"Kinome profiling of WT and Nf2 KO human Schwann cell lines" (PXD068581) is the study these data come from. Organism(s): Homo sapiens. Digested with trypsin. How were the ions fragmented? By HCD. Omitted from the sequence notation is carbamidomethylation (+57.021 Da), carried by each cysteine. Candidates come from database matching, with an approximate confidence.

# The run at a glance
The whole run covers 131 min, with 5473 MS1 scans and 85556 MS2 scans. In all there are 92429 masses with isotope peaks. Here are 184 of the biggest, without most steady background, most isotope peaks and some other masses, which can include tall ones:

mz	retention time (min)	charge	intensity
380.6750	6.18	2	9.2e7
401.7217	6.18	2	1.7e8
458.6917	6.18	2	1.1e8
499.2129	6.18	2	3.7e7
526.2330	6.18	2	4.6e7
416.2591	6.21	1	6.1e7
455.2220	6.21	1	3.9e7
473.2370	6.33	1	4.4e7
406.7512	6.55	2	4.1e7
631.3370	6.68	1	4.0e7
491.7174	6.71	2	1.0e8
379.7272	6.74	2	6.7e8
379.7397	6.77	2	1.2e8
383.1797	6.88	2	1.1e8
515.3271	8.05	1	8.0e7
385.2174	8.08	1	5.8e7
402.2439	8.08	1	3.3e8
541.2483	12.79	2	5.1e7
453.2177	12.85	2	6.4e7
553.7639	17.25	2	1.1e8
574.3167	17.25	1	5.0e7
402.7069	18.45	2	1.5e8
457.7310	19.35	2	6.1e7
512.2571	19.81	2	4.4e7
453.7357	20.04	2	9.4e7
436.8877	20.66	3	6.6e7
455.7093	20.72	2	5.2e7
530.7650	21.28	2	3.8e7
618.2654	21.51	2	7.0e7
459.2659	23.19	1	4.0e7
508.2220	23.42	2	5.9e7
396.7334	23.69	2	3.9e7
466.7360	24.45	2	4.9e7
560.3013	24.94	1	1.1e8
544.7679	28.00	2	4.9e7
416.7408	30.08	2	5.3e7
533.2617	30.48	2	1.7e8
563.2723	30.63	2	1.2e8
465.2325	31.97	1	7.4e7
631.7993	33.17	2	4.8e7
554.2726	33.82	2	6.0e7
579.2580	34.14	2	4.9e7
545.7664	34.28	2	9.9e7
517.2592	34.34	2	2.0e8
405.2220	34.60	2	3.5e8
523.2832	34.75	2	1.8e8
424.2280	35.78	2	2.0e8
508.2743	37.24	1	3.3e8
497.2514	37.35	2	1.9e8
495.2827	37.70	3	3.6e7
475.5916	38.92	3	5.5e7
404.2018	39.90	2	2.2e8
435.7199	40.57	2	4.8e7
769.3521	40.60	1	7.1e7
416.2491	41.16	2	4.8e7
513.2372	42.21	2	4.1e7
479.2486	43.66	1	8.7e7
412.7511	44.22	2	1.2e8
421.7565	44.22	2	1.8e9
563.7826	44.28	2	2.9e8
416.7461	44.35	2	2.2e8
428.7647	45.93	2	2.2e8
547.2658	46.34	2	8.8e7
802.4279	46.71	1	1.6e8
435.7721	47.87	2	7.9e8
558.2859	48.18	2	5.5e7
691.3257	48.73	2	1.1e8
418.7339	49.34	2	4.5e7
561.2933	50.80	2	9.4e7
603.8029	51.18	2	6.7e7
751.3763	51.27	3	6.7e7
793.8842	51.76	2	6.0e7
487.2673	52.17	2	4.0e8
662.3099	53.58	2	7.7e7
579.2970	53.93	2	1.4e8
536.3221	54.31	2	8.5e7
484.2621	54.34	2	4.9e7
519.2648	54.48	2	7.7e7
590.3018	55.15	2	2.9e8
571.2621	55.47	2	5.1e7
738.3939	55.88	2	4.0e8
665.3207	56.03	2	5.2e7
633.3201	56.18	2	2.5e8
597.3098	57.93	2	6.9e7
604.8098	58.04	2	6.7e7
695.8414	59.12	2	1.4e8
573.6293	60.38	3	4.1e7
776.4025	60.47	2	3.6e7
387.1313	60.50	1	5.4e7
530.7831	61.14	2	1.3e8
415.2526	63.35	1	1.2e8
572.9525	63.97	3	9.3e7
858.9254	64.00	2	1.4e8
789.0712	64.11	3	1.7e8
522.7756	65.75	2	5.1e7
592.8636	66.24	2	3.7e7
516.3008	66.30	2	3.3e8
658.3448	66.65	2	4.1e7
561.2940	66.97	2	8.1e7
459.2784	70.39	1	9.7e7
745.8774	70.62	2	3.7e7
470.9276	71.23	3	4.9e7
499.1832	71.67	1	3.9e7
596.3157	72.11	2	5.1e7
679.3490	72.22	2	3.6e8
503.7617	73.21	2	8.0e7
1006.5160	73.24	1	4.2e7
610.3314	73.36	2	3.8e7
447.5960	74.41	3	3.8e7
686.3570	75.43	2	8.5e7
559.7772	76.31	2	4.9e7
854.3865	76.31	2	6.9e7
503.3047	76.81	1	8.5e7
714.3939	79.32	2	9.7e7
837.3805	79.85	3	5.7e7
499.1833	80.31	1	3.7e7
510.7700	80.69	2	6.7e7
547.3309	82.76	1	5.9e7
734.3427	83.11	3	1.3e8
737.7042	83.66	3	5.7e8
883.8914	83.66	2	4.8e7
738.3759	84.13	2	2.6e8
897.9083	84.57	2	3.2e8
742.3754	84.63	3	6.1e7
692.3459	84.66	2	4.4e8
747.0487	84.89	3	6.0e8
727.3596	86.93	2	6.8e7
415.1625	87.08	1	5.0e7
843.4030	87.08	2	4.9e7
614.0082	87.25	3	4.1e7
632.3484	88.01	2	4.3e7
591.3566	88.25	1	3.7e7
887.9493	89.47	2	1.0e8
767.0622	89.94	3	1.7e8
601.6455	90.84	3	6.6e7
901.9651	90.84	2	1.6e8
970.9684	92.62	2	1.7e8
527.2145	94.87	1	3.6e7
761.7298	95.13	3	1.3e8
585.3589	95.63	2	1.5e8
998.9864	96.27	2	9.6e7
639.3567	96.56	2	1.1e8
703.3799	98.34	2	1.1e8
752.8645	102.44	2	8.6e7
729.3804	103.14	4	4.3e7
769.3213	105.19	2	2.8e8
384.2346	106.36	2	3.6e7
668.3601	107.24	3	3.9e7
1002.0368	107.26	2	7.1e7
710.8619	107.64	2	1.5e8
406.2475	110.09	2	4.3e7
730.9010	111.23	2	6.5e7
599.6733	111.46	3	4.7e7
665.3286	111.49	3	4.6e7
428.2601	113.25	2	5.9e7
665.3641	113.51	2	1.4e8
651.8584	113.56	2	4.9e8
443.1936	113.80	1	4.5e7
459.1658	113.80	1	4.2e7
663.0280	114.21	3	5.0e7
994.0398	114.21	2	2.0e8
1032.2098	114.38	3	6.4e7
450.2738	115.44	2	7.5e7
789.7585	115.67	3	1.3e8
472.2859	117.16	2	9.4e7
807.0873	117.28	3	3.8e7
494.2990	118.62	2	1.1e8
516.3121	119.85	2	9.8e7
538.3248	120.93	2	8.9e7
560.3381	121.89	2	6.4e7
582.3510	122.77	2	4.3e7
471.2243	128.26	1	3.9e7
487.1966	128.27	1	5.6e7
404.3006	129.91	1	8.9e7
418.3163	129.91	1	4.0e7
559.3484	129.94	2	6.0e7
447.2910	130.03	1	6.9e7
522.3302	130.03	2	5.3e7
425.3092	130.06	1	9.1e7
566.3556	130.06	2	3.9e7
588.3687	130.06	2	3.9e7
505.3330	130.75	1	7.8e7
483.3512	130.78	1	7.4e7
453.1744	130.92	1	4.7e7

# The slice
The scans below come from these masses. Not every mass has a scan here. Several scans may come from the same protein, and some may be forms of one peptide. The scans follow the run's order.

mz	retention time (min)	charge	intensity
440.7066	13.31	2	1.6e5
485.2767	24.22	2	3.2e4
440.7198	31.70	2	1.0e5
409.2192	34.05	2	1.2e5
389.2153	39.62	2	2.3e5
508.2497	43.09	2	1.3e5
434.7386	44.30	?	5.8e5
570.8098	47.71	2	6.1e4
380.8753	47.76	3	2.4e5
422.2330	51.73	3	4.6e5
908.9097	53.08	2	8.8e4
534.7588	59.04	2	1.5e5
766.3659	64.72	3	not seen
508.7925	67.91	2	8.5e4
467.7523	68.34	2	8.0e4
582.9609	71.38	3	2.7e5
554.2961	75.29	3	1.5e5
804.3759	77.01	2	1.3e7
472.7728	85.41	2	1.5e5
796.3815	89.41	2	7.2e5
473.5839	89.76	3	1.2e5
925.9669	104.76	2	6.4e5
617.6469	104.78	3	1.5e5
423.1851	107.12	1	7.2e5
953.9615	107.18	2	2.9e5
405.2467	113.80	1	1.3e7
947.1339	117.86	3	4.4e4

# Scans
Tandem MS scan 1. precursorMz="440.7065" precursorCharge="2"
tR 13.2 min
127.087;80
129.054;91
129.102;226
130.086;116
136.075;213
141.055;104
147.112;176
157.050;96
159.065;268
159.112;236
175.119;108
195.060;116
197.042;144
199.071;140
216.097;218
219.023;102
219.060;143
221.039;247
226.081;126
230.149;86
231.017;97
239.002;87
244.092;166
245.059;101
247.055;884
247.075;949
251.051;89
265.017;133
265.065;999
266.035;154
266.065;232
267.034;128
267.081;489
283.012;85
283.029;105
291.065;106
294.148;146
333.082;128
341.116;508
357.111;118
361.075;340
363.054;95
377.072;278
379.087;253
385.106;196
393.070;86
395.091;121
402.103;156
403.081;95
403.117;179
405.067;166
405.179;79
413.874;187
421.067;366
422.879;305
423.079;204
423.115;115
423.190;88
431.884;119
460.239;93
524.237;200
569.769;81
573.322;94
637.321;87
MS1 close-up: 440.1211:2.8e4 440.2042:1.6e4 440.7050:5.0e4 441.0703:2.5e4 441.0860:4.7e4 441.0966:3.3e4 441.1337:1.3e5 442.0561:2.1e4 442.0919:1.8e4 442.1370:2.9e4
Fragment annotation: y1 147.112, y2 294.148, y3 423.190, y4 524.237, y5 637.321, b2 244.092, y1-H2O 129.102, y1-NH3 130.086, y2-CH4SO 230.149, y3-H2O 405.179, y4-CH4SO 460.239, y5-CH4SO 573.322, b2-H2O 226.081, a2 216.097
Call: NELTEM[Oxidation]K
Match confidence: highly likely, 90%

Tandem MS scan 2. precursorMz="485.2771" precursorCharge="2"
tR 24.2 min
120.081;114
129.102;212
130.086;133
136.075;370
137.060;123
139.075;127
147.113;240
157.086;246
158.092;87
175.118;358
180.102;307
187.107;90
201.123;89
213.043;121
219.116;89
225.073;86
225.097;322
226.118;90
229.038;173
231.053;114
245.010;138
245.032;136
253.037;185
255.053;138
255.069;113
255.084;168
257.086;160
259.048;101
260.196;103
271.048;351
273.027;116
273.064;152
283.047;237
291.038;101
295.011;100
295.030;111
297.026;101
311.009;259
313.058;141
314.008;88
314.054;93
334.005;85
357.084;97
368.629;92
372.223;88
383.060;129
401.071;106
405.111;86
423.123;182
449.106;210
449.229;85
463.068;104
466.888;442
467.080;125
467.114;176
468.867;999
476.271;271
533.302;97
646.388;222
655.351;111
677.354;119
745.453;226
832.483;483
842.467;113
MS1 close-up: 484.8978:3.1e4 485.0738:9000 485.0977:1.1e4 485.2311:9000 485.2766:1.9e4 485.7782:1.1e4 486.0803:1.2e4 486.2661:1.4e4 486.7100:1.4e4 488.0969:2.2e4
Fragment annotation: y1 175.118, y5 533.302, y6 646.388, y7 745.453, y8 832.483, b2 225.097, y1-NH3 158.092, p-H2O++ 476.271
Call: HSVLLSASR
Match confidence: almost certain, 98%

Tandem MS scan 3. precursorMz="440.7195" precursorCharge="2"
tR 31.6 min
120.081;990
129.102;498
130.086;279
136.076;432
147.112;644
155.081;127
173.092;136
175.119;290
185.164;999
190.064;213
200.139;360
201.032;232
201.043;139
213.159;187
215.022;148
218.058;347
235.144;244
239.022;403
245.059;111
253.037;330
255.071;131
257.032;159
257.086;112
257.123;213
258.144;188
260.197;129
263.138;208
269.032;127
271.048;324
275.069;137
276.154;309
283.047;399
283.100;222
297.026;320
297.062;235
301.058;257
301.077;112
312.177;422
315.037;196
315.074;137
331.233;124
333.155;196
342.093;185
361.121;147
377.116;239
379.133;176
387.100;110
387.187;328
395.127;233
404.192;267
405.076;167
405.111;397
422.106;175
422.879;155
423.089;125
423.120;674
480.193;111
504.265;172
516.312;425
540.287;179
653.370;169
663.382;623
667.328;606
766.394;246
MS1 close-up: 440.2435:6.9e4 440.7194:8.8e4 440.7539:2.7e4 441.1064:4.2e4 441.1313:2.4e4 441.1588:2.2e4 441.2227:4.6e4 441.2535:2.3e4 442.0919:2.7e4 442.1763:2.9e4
Fragment annotation: y1 147.112, y2 260.197, y3 331.233, y5 516.312, y6 663.382, b2 218.058, y1-H2O 129.102, y1-NH3 130.086, a2 190.064, internal GQA 257.123, internal FGQ 333.155, internal FGQA 404.192, immonium F 120.081
Call: GCFGQAIK
Match confidence: almost certain, 98%

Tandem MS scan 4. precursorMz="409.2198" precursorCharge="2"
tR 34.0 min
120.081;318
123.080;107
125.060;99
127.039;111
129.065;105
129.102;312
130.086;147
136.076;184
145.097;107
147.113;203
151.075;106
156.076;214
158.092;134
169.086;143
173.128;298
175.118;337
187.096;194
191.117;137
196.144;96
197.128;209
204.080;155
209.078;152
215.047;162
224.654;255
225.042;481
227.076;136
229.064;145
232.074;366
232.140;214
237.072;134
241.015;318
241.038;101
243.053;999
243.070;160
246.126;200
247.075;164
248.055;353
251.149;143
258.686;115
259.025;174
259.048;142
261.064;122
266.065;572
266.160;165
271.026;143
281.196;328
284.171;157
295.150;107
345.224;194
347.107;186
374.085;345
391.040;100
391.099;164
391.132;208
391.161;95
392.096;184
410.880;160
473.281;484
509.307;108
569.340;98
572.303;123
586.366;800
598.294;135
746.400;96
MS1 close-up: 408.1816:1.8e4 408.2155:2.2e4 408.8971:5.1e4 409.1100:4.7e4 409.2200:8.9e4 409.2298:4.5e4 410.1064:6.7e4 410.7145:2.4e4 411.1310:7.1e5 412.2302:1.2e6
Fragment annotation: y1 175.118, y2 232.140, y3 345.224, y4 473.281, y5 586.366, y6 746.400, b2 232.074, y1-NH3 158.092, y5-NH3 569.340, a2 204.080
Call: ACLQLGR
Match confidence: almost certain, 99%

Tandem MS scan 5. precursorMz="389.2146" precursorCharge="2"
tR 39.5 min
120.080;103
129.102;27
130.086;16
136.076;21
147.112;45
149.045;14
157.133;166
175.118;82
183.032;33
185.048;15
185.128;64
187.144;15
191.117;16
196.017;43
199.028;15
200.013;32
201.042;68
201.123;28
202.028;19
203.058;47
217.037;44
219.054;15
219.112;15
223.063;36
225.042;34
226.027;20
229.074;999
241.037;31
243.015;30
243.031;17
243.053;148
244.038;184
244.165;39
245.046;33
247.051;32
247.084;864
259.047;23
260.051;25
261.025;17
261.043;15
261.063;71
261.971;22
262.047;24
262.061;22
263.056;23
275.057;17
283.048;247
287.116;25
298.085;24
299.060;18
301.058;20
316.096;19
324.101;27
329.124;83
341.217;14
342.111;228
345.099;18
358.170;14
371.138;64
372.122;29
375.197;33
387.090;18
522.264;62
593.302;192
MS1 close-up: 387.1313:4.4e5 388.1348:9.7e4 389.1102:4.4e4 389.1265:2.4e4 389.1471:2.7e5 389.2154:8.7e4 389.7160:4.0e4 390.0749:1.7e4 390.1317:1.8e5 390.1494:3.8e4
Fragment annotation: y1 147.112, y3 375.197, y4 522.264, y5 593.302, b2 185.128, y1-H2O 129.102, y1-NH3 130.086, y3-NH3 358.170, a2 157.133, immonium F 120.080
Call: ALAFNNK
Match confidence: highly likely, 90%

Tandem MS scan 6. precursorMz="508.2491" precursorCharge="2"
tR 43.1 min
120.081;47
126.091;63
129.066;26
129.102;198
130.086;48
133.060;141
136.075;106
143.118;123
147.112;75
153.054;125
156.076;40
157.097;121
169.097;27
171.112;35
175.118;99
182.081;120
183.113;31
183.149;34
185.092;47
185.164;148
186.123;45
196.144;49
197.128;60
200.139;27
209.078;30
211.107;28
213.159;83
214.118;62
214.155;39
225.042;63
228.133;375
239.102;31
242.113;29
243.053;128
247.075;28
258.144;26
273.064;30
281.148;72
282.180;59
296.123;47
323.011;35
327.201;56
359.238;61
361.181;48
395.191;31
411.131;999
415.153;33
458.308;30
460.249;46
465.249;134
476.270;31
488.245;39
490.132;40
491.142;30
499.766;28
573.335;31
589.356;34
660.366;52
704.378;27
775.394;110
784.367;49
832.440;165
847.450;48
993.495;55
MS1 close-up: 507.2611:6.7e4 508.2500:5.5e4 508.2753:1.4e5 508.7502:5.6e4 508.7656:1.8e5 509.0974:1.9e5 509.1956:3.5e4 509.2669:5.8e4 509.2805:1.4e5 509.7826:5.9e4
Fragment annotation: nothing assigned
Call: unknown

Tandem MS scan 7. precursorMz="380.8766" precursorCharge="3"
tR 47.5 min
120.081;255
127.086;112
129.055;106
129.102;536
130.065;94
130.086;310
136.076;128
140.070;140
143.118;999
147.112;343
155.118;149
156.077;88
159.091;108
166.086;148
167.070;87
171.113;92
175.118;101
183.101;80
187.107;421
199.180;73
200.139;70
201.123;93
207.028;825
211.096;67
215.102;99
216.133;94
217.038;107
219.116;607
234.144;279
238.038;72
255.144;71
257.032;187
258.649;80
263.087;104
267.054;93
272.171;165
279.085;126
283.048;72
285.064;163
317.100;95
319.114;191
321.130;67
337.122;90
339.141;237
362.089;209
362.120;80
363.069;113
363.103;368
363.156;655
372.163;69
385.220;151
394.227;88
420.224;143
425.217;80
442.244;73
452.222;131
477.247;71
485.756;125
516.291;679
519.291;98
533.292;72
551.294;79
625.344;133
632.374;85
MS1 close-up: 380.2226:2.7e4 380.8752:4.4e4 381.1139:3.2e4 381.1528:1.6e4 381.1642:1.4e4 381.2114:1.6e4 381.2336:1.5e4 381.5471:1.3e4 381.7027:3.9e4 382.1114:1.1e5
Fragment annotation: y1 147.112, y2 234.144, y3 420.224, y4 519.291, y5 632.374, y6++ 385.220, y7++ 442.244, y8++ 485.756, b2 171.113, y1-H2O 129.102, y1-NH3 130.086, y2-H2O 216.133, y8-NH3++ 477.247, y9-H2O++ 533.292, a2 143.118, internal SNH-H2O 321.130, internal SNH 339.141, internal LSNH 452.222, immonium W 159.091
Call: GLSNHLVWSK
Match confidence: almost certain, 99%

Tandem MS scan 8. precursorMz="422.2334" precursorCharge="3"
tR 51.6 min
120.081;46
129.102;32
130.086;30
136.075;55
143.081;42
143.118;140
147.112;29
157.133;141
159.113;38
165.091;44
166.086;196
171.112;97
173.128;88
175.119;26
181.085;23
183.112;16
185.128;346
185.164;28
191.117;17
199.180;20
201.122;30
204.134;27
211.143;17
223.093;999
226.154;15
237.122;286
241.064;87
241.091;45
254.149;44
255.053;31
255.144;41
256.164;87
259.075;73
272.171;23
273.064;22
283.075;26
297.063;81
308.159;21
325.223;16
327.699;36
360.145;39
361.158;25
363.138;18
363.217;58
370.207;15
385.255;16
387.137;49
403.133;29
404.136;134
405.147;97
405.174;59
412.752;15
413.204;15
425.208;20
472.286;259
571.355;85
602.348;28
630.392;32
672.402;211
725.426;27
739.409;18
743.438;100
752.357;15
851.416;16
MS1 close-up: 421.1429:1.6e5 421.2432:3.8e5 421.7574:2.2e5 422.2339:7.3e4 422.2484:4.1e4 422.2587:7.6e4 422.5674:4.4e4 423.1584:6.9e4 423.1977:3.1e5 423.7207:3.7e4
Fragment annotation: y1 147.112, y2 204.134, y3++ 159.113, y6 602.348, y7 739.409, y7++ 370.207, b4 413.204, b8++ 425.208, y1-H2O 129.102, y1-NH3 130.086
Call: PSDLIHGEVLGK
Match confidence: highly likely, 85%

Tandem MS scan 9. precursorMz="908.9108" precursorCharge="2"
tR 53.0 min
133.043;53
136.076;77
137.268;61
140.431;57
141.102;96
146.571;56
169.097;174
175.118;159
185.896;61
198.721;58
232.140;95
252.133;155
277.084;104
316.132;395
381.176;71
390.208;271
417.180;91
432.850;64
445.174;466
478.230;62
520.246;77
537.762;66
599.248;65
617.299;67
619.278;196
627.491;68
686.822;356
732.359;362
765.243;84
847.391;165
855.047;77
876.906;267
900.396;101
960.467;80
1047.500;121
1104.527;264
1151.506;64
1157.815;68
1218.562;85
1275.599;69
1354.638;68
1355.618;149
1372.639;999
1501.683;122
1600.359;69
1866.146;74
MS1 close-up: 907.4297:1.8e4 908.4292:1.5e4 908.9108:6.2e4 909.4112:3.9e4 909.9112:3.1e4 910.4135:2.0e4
Fragment annotation: y1 175.118, y2 232.140, y4 390.208, y7 619.278, y8 732.359, y9 847.391, y10 960.467, y11 1047.500, y12 1104.527, y13 1218.562, y14 1275.599, y15 1372.639, y15++ 686.822, y16 1501.683, b2 169.097, b3 316.132, b4 445.174, b6 599.248, y15-H2O 1354.638, y15-NH3 1355.618, b3-CH4SO 252.133, b4-CH4SO 381.176, b5-CH4SO 478.230, a2 141.102, a4 417.180, p-CH4SO++ 876.906, p-NH3++ 900.396, internal M[Oxidation]E 277.084
Call: PAM[Oxidation]EPGNGSLDLGGDSAGR
Match confidence: almost certain, 99%

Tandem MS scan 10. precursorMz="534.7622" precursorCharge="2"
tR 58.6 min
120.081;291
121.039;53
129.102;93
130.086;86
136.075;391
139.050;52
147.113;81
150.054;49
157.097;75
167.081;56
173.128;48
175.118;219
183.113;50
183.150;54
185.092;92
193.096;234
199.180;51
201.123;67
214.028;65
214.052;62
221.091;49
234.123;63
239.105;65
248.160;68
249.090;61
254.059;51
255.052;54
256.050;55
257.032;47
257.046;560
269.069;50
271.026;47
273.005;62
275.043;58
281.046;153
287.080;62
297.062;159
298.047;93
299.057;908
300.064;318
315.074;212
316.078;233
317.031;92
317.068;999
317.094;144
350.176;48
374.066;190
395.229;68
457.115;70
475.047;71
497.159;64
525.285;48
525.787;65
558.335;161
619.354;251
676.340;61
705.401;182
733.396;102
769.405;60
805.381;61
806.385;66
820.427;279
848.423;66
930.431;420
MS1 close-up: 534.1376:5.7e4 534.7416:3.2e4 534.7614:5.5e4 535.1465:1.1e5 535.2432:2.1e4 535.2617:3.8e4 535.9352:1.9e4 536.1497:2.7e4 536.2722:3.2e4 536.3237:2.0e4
Fragment annotation: y1 175.118, y5 558.335, y6 705.401, y7 820.427, b2 249.090, b2-CH4SO 185.092, immonium F 120.081
Call: TM[Oxidation]DFGLNVR
Match confidence: about even, 60%

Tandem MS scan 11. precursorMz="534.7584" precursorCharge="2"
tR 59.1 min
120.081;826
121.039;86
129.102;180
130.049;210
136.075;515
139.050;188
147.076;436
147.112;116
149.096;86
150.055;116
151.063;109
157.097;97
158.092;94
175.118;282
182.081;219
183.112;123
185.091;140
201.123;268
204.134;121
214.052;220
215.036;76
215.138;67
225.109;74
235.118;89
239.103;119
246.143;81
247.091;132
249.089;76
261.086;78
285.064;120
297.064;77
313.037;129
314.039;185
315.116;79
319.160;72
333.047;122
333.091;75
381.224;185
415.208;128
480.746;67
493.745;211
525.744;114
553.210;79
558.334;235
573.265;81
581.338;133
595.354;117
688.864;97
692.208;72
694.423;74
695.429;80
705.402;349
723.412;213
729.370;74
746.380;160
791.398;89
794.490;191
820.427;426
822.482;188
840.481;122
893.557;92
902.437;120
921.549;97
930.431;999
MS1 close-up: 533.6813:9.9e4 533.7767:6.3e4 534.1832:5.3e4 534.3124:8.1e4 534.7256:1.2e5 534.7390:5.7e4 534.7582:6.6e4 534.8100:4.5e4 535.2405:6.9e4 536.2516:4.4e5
Fragment annotation: y1 175.118, y5 558.334, y6 705.402, y7 820.427, b2 249.089, y1-NH3 158.092, b2-CH4SO 185.091, immonium F 120.081
Call: TM[Oxidation]DFGLNVR
Match confidence: almost certain, 99%

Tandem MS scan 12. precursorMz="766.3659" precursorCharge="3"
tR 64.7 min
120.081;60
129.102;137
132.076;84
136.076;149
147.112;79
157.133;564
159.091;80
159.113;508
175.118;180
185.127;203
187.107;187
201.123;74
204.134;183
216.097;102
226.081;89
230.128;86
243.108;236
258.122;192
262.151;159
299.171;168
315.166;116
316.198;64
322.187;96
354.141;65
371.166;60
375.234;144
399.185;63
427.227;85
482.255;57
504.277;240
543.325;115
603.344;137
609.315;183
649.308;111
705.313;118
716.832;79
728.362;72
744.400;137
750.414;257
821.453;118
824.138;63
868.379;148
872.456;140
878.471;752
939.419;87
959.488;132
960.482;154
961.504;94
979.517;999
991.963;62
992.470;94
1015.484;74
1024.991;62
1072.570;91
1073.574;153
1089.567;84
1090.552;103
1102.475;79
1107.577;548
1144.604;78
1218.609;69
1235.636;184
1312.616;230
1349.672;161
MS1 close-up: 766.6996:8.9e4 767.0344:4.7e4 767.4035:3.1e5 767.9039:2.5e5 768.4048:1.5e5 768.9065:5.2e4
Fragment annotation: y1 175.118, y6 705.313, y7 868.379, y8 939.419, y9 1102.475, y11 1312.616, y17++ 991.963, b2 187.107, b3 315.166, y12-NH3++ 716.832, a2 159.113, immonium Y 136.076, y17++ 13C 992.470
Call: SVQSSLVM[Oxidation]HPIYAYGSEEQR
Match confidence: highly likely, 90%

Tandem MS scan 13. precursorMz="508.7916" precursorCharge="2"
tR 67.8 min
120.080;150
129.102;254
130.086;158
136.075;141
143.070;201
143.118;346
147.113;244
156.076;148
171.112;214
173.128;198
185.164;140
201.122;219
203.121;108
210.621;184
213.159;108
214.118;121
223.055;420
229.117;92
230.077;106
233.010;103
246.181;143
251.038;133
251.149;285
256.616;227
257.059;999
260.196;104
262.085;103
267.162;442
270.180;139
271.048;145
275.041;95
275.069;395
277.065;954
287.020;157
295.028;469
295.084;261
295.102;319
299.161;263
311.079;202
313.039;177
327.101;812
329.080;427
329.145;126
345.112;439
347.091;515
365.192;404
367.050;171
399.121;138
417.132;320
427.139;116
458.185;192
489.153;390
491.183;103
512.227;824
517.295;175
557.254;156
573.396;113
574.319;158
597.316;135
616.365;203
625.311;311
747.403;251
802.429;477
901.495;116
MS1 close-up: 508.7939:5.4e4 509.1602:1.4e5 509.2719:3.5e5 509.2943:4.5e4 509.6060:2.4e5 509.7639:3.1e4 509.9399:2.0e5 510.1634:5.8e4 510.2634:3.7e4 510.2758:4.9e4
Fragment annotation: y1 147.113, y2 260.196, y5 517.295, y6 616.365, y7 747.403, b2 171.112, b3 270.180, y1-H2O 129.102, y1-NH3 130.086, a2 143.118
Call: GLVMVAGELK
Match confidence: highly likely, 90%
Probable second peptide in the scan: LHNM[Oxidation]IVDLDNVVK/3 at m/z 509.27, with y2 246.181, b2 251.149, b3 365.192, b4 512.227, y5 574.319, b5 625.311, y7 802.429, y8 901.495

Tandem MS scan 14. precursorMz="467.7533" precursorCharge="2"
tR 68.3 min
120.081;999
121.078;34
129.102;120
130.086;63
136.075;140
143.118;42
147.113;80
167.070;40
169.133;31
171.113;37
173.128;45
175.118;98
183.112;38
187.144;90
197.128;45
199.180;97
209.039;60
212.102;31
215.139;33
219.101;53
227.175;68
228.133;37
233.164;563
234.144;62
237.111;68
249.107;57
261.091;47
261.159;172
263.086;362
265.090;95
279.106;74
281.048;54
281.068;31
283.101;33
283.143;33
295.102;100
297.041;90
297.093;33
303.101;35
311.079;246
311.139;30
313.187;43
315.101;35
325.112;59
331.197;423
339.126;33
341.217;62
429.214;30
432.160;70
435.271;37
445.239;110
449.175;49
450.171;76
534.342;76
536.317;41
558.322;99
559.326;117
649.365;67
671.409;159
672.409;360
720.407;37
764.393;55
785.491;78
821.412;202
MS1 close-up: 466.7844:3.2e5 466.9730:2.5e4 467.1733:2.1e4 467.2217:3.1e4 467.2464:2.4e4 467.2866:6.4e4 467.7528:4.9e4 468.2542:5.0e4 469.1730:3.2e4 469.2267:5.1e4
Fragment annotation: y1 175.118, y3 435.271, y4 534.342, y5 649.365, y6 764.393, y7 821.412, b2 171.113, a2 143.118, immonium F 120.081
Call: LGDDVFLR
Match confidence: highly likely, 90%

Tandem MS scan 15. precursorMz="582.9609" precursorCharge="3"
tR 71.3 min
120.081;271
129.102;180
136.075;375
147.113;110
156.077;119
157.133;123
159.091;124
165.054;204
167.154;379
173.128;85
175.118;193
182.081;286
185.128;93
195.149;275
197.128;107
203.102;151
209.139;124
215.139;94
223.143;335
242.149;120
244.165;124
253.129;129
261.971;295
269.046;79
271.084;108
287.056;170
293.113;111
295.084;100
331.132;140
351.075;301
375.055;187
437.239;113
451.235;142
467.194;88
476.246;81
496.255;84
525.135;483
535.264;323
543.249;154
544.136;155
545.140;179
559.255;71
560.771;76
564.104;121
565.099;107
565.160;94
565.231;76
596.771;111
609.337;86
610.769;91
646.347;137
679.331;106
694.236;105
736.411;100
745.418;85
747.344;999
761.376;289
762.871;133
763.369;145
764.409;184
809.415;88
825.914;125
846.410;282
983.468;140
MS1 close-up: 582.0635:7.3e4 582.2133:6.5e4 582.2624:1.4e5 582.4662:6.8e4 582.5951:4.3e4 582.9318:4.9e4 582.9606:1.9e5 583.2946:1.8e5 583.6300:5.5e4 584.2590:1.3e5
Fragment annotation: y1 175.118, y7 983.468, y13++ 809.415, b4 437.239, b7 764.409, a7 736.411, immonium W 159.091
Call: EPLPRNGDQWHEIR
Match confidence: less likely, 25%

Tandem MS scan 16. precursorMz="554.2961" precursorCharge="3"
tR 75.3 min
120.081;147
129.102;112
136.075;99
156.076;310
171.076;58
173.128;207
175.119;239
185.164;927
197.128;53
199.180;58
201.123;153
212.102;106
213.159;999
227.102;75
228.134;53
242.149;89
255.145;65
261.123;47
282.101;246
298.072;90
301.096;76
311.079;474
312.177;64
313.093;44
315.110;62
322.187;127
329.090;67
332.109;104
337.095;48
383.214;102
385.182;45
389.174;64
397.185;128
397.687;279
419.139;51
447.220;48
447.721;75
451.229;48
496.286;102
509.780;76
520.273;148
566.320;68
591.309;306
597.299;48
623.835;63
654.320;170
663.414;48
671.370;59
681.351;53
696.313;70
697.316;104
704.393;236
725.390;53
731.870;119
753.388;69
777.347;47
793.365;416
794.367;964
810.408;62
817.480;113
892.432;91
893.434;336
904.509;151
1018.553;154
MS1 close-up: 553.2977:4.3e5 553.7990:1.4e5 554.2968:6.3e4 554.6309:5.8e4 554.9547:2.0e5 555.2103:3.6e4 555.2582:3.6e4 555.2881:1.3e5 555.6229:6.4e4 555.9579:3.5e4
Fragment annotation: y1 156.076, y2 255.145, y5 496.286, b5 597.299, b6 654.320, b7 753.388, b8 810.408, b3-H2O++ 175.119, a7 725.390
Call: RPLDDGVGNQLGALVH
Match confidence: highly likely, 90%

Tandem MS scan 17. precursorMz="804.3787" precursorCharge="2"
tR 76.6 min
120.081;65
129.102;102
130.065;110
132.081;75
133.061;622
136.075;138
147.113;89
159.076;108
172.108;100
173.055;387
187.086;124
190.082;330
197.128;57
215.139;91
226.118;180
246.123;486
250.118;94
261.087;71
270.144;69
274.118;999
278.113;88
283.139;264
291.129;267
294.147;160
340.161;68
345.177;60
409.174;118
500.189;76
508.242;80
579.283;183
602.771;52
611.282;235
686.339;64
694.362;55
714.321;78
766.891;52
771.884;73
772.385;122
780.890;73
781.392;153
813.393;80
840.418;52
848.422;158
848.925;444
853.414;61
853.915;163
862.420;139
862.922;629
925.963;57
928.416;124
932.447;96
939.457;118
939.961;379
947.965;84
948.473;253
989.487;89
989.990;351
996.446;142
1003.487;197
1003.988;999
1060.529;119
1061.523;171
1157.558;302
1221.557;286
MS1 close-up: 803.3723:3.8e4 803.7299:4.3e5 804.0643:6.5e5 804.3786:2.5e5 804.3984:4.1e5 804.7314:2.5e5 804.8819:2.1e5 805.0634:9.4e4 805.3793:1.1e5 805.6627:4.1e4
Fragment annotation: y1 147.113, y2 294.147, y3 409.174, y4 508.242, y8 996.446, y10 1221.557, y10++ 611.282, b2 274.118, y1-H2O 129.102, y3-CH4SO 345.177, y8-CH4SO 932.447, y10-CH4SO 1157.558, y10-CH4SO++ 579.283, y10-NH3++ 602.771, a2 246.123, p-CH4SO++ 772.385, internal PQN 340.161, internal PQNC 500.189, internal PQNCTL 714.321
Call: SWLPQNCTLVDM[Oxidation]K
Match confidence: almost certain, 99%

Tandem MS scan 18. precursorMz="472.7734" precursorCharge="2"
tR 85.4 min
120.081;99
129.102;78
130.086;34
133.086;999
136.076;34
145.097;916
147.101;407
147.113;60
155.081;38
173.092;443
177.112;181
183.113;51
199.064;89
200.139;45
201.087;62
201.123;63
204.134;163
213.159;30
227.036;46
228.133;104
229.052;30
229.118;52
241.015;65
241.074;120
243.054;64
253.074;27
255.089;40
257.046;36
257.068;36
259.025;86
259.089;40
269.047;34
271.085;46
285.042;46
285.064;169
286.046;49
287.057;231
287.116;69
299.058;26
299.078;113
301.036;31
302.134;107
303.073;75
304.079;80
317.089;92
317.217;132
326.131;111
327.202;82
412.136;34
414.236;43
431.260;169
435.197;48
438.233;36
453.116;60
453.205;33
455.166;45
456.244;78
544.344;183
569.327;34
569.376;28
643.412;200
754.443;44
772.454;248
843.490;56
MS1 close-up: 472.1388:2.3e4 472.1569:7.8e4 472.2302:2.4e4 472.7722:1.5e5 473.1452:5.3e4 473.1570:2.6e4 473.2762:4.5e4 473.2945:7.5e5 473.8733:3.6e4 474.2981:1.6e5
Fragment annotation: y1 147.113, y2 204.134, y3 317.217, y4 431.260, y5 544.344, y6 643.412, y7 772.454, y8 843.490, b2 173.092, b3 302.134, y1-H2O 129.102, y1-NH3 130.086, y4-NH3 414.236, y7-H2O 754.443, b2-H2O 155.081, a2 145.097, internal VLN 327.202, internal EVLN 456.244
Call: TAEVLNIGK
Match confidence: almost certain, 99%

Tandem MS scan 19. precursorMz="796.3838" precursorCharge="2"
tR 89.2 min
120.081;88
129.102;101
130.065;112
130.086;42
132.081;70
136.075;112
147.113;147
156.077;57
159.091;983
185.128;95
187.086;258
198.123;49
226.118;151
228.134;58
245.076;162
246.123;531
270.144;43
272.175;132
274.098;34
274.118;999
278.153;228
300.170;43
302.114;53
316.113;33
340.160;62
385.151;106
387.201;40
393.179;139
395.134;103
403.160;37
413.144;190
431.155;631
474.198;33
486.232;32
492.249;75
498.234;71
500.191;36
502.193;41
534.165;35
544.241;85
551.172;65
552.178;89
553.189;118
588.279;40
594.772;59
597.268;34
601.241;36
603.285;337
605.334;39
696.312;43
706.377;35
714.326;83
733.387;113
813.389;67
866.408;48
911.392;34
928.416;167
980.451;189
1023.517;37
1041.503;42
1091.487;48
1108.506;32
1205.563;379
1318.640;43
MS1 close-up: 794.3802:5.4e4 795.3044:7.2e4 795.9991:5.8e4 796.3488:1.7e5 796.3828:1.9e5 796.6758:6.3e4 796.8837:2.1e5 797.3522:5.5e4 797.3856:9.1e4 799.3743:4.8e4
Against scan 17, the neutral mass is about 15.99 Da lighter. Recurring here: that scan's b2 and y1. Shifted by that mass: that scan's y2 to 278.153, y3 to 393.179, y4 to 492.249, y8 to 980.451, y10 to 1205.563.
Fragment annotation: y1 147.113, y2 278.153, y3 393.179, y4 492.249, y5 605.334, y6 706.377, y7 866.408, y8 980.451, y9 1108.506, y10 1205.563, y10++ 603.285, y11 1318.640, b2 274.118, b3 387.201, y1-H2O 129.102, y1-NH3 130.086, y9-NH3 1091.487, y10-NH3++ 594.772, a2 246.123, internal PQ-CO 198.123, internal PQ 226.118, internal WL-CO 272.175, internal WL 300.170, internal PQN 340.160, internal PQNC 500.191, internal PQNCT 601.241, internal PQNCTL 714.326, immonium W 159.091
Call: SWLPQNCTLVDMK
Match confidence: almost certain, 99%

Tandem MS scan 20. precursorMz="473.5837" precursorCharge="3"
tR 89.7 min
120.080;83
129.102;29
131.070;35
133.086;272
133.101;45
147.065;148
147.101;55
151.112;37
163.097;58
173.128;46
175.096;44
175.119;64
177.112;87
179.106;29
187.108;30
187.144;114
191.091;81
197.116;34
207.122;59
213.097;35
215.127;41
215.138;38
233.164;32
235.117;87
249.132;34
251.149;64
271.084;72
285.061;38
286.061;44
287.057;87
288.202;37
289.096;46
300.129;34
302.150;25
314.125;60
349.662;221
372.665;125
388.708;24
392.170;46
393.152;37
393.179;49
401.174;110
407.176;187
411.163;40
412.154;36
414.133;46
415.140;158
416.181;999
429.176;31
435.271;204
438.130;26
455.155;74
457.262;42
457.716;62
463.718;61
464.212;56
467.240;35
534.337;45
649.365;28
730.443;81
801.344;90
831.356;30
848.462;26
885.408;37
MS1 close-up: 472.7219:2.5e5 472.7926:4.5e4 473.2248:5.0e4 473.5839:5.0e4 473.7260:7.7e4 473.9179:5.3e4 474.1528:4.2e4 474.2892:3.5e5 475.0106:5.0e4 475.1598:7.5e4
Against scan 14, this peptide measures about 484.24 Da heavier. Recurring here: that scan's y1, y3, y4 and y5.
Fragment annotation: y1 175.119, y2 288.202, y3 435.271, y4 534.337, y5 649.365, b2 251.149, b8 885.408, b4-H2O 467.240, immonium F 120.080
Call: LHSFLGDDVFLR
Match confidence: highly likely, 90%

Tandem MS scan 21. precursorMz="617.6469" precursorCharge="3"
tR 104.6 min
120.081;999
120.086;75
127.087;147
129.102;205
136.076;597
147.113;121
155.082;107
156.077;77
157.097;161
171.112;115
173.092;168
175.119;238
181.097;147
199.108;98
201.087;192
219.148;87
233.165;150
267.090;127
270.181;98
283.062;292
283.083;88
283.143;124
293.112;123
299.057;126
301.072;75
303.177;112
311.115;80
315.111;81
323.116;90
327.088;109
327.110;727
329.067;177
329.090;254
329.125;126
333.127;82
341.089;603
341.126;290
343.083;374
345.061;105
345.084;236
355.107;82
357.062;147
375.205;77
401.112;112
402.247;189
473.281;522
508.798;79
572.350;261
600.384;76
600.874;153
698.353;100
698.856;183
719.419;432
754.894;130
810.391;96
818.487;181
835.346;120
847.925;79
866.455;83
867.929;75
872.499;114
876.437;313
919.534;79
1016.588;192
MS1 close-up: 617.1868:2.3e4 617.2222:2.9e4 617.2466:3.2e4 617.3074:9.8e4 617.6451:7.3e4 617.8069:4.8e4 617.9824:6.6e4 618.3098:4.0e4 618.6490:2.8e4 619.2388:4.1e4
Fragment annotation: y1 175.119, y3 303.177, y4 402.247, y5 473.281, y6 572.350, y7 719.419, y8 818.487, y9 919.534, y10 1016.588, y10++ 508.798, b2 201.087, b8 835.346, a2 173.092, internal VAV 270.181, immonium F 120.081, immonium Y 136.076
Call: AEYEGDGIPTVFVAVAGR
Match confidence: almost certain, 99%

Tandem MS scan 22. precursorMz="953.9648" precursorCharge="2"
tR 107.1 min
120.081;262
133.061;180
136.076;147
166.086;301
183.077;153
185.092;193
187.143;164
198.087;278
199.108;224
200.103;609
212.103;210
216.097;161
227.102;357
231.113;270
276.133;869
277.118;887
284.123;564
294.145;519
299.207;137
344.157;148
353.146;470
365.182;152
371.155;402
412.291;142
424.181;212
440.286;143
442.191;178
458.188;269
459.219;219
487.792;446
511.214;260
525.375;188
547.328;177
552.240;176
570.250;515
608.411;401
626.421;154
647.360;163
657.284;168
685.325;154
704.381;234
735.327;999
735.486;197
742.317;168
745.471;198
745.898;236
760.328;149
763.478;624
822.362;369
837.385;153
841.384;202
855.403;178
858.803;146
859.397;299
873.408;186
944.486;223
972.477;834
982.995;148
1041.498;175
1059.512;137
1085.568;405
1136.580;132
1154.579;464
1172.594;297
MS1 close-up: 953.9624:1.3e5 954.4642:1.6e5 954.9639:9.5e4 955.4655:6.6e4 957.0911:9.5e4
Fragment annotation: y1 166.086, y2 294.145, y3 365.182, y7 735.327, y8 822.362, b7 685.325, b9 873.408, b10 972.477, b11 1085.568, b12 1172.594, y2-H2O 276.133, y2-NH3 277.118, b9-H2O 855.403, b12-H2O 1154.579, a10 944.486, internal GSA-H2O 198.087, internal GSA 216.097, internal PEG 284.123, internal GSAQ 344.157, internal SPEG 371.155, internal PEGSA 442.191, internal PEGSAQ 570.250, immonium F 120.081
Call: LPSGLGCSTVLSPEGSAQF
Match confidence: highly likely, 90%

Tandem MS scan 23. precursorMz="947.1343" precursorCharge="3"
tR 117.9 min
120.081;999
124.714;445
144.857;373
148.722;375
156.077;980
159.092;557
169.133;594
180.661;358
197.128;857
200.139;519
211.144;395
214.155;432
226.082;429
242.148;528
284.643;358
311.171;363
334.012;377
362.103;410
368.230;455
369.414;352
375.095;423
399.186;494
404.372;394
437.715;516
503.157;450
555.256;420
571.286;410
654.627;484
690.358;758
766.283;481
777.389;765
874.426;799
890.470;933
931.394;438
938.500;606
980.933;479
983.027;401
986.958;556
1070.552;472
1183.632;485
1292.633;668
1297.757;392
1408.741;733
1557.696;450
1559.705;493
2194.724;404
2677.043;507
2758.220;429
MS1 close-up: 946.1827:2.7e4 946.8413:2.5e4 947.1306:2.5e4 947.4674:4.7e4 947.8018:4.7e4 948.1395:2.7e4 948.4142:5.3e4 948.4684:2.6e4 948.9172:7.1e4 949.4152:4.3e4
Fragment annotation: y1 156.077, y3 368.230, y9 938.500, y15 1557.696, b2 242.148, b8 874.426, b10 1070.552, b11 1183.632, b3-H2O 311.171, a2 214.155, internal DMD 362.103, internal PTEA 399.186, immonium F 120.081
Call: QLSPTEAFPVLVGDMDNSGSLNAQVIH
Match confidence: highly likely, 90%

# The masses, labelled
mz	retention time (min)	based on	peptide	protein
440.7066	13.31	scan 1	NELTEM[Oxidation]K	KRT25 (or a close relative), a contaminant
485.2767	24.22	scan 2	HSVLLSASR	WEE1
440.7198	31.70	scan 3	GCFGQAIK	LIMK1
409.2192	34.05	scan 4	ACLQLGR	GCDH
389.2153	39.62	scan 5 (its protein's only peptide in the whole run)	ALAFNNK	DCAF12 (rests on one peptide)
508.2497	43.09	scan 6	not assigned	-
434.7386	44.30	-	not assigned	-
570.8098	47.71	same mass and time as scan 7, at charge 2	GLSNHLVWSK	PAICS
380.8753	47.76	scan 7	GLSNHLVWSK	PAICS
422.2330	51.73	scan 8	PSDLIHGEVLGK	LIMK1
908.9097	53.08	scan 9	PAM[Oxidation]EPGNGSLDLGGDSAGR	HNRNPU
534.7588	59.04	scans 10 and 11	TM[Oxidation]DFGLNVR	LIMK1
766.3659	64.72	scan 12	SVQSSLVM[Oxidation]HPIYAYGSEEQR	GCDH
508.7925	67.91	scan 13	GLVMVAGELK	LIMK1
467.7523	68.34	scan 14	LGDDVFLR	PYGL
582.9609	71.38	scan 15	EPLPRNGDQWHEIR (only a guess)	WEE1, if the peptide is right
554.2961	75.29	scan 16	RPLDDGVGNQLGALVH	FUBP3
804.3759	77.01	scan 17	SWLPQNCTLVDM[Oxidation]K	PAICS
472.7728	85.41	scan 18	TAEVLNIGK	PAICS
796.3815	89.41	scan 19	SWLPQNCTLVDMK	PAICS
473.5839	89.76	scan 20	LHSFLGDDVFLR	PYGL
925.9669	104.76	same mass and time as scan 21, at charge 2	AEYEGDGIPTVFVAVAGR	PAICS
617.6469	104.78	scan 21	AEYEGDGIPTVFVAVAGR	PAICS
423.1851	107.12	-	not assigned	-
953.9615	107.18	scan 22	LPSGLGCSTVLSPEGSAQF	PAICS
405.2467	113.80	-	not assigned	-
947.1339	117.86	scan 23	QLSPTEAFPVLVGDMDNSGSLNAQVIH	TOMM40

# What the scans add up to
- Scans 3, 8, 11 and 13: 4 peptides of LIM domain kinase 1 (LIMK1, P53667). These scans cover residues 94-103, 336-355 and 556-564 of its 647 residues. Scan 10 may belong here too.
- Scans 4 and 12: 2 peptides of Glutaryl-CoA dehydrogenase, mitochondrial (GCDH, Q92947). These scans cover residues 142-161 and 349-355 of its 438 residues.
- Scans 7, 17, 18, 19, 21 and 22: 5 peptides of Bifunctional phosphoribosylaminoimidazole carboxylase/phosphoribosylaminoimidazole succinocarboxamide synthetase (PAICS, P22234). These scans cover residues 3-11, 179-191, 314-331, 368-386 and 392-401 of its 425 residues.
- Scans 14 and 20: 2 peptides of Glycogen phosphorylase, liver form (PYGL, P06737). These scans cover residues 522-533 of its 847 residues.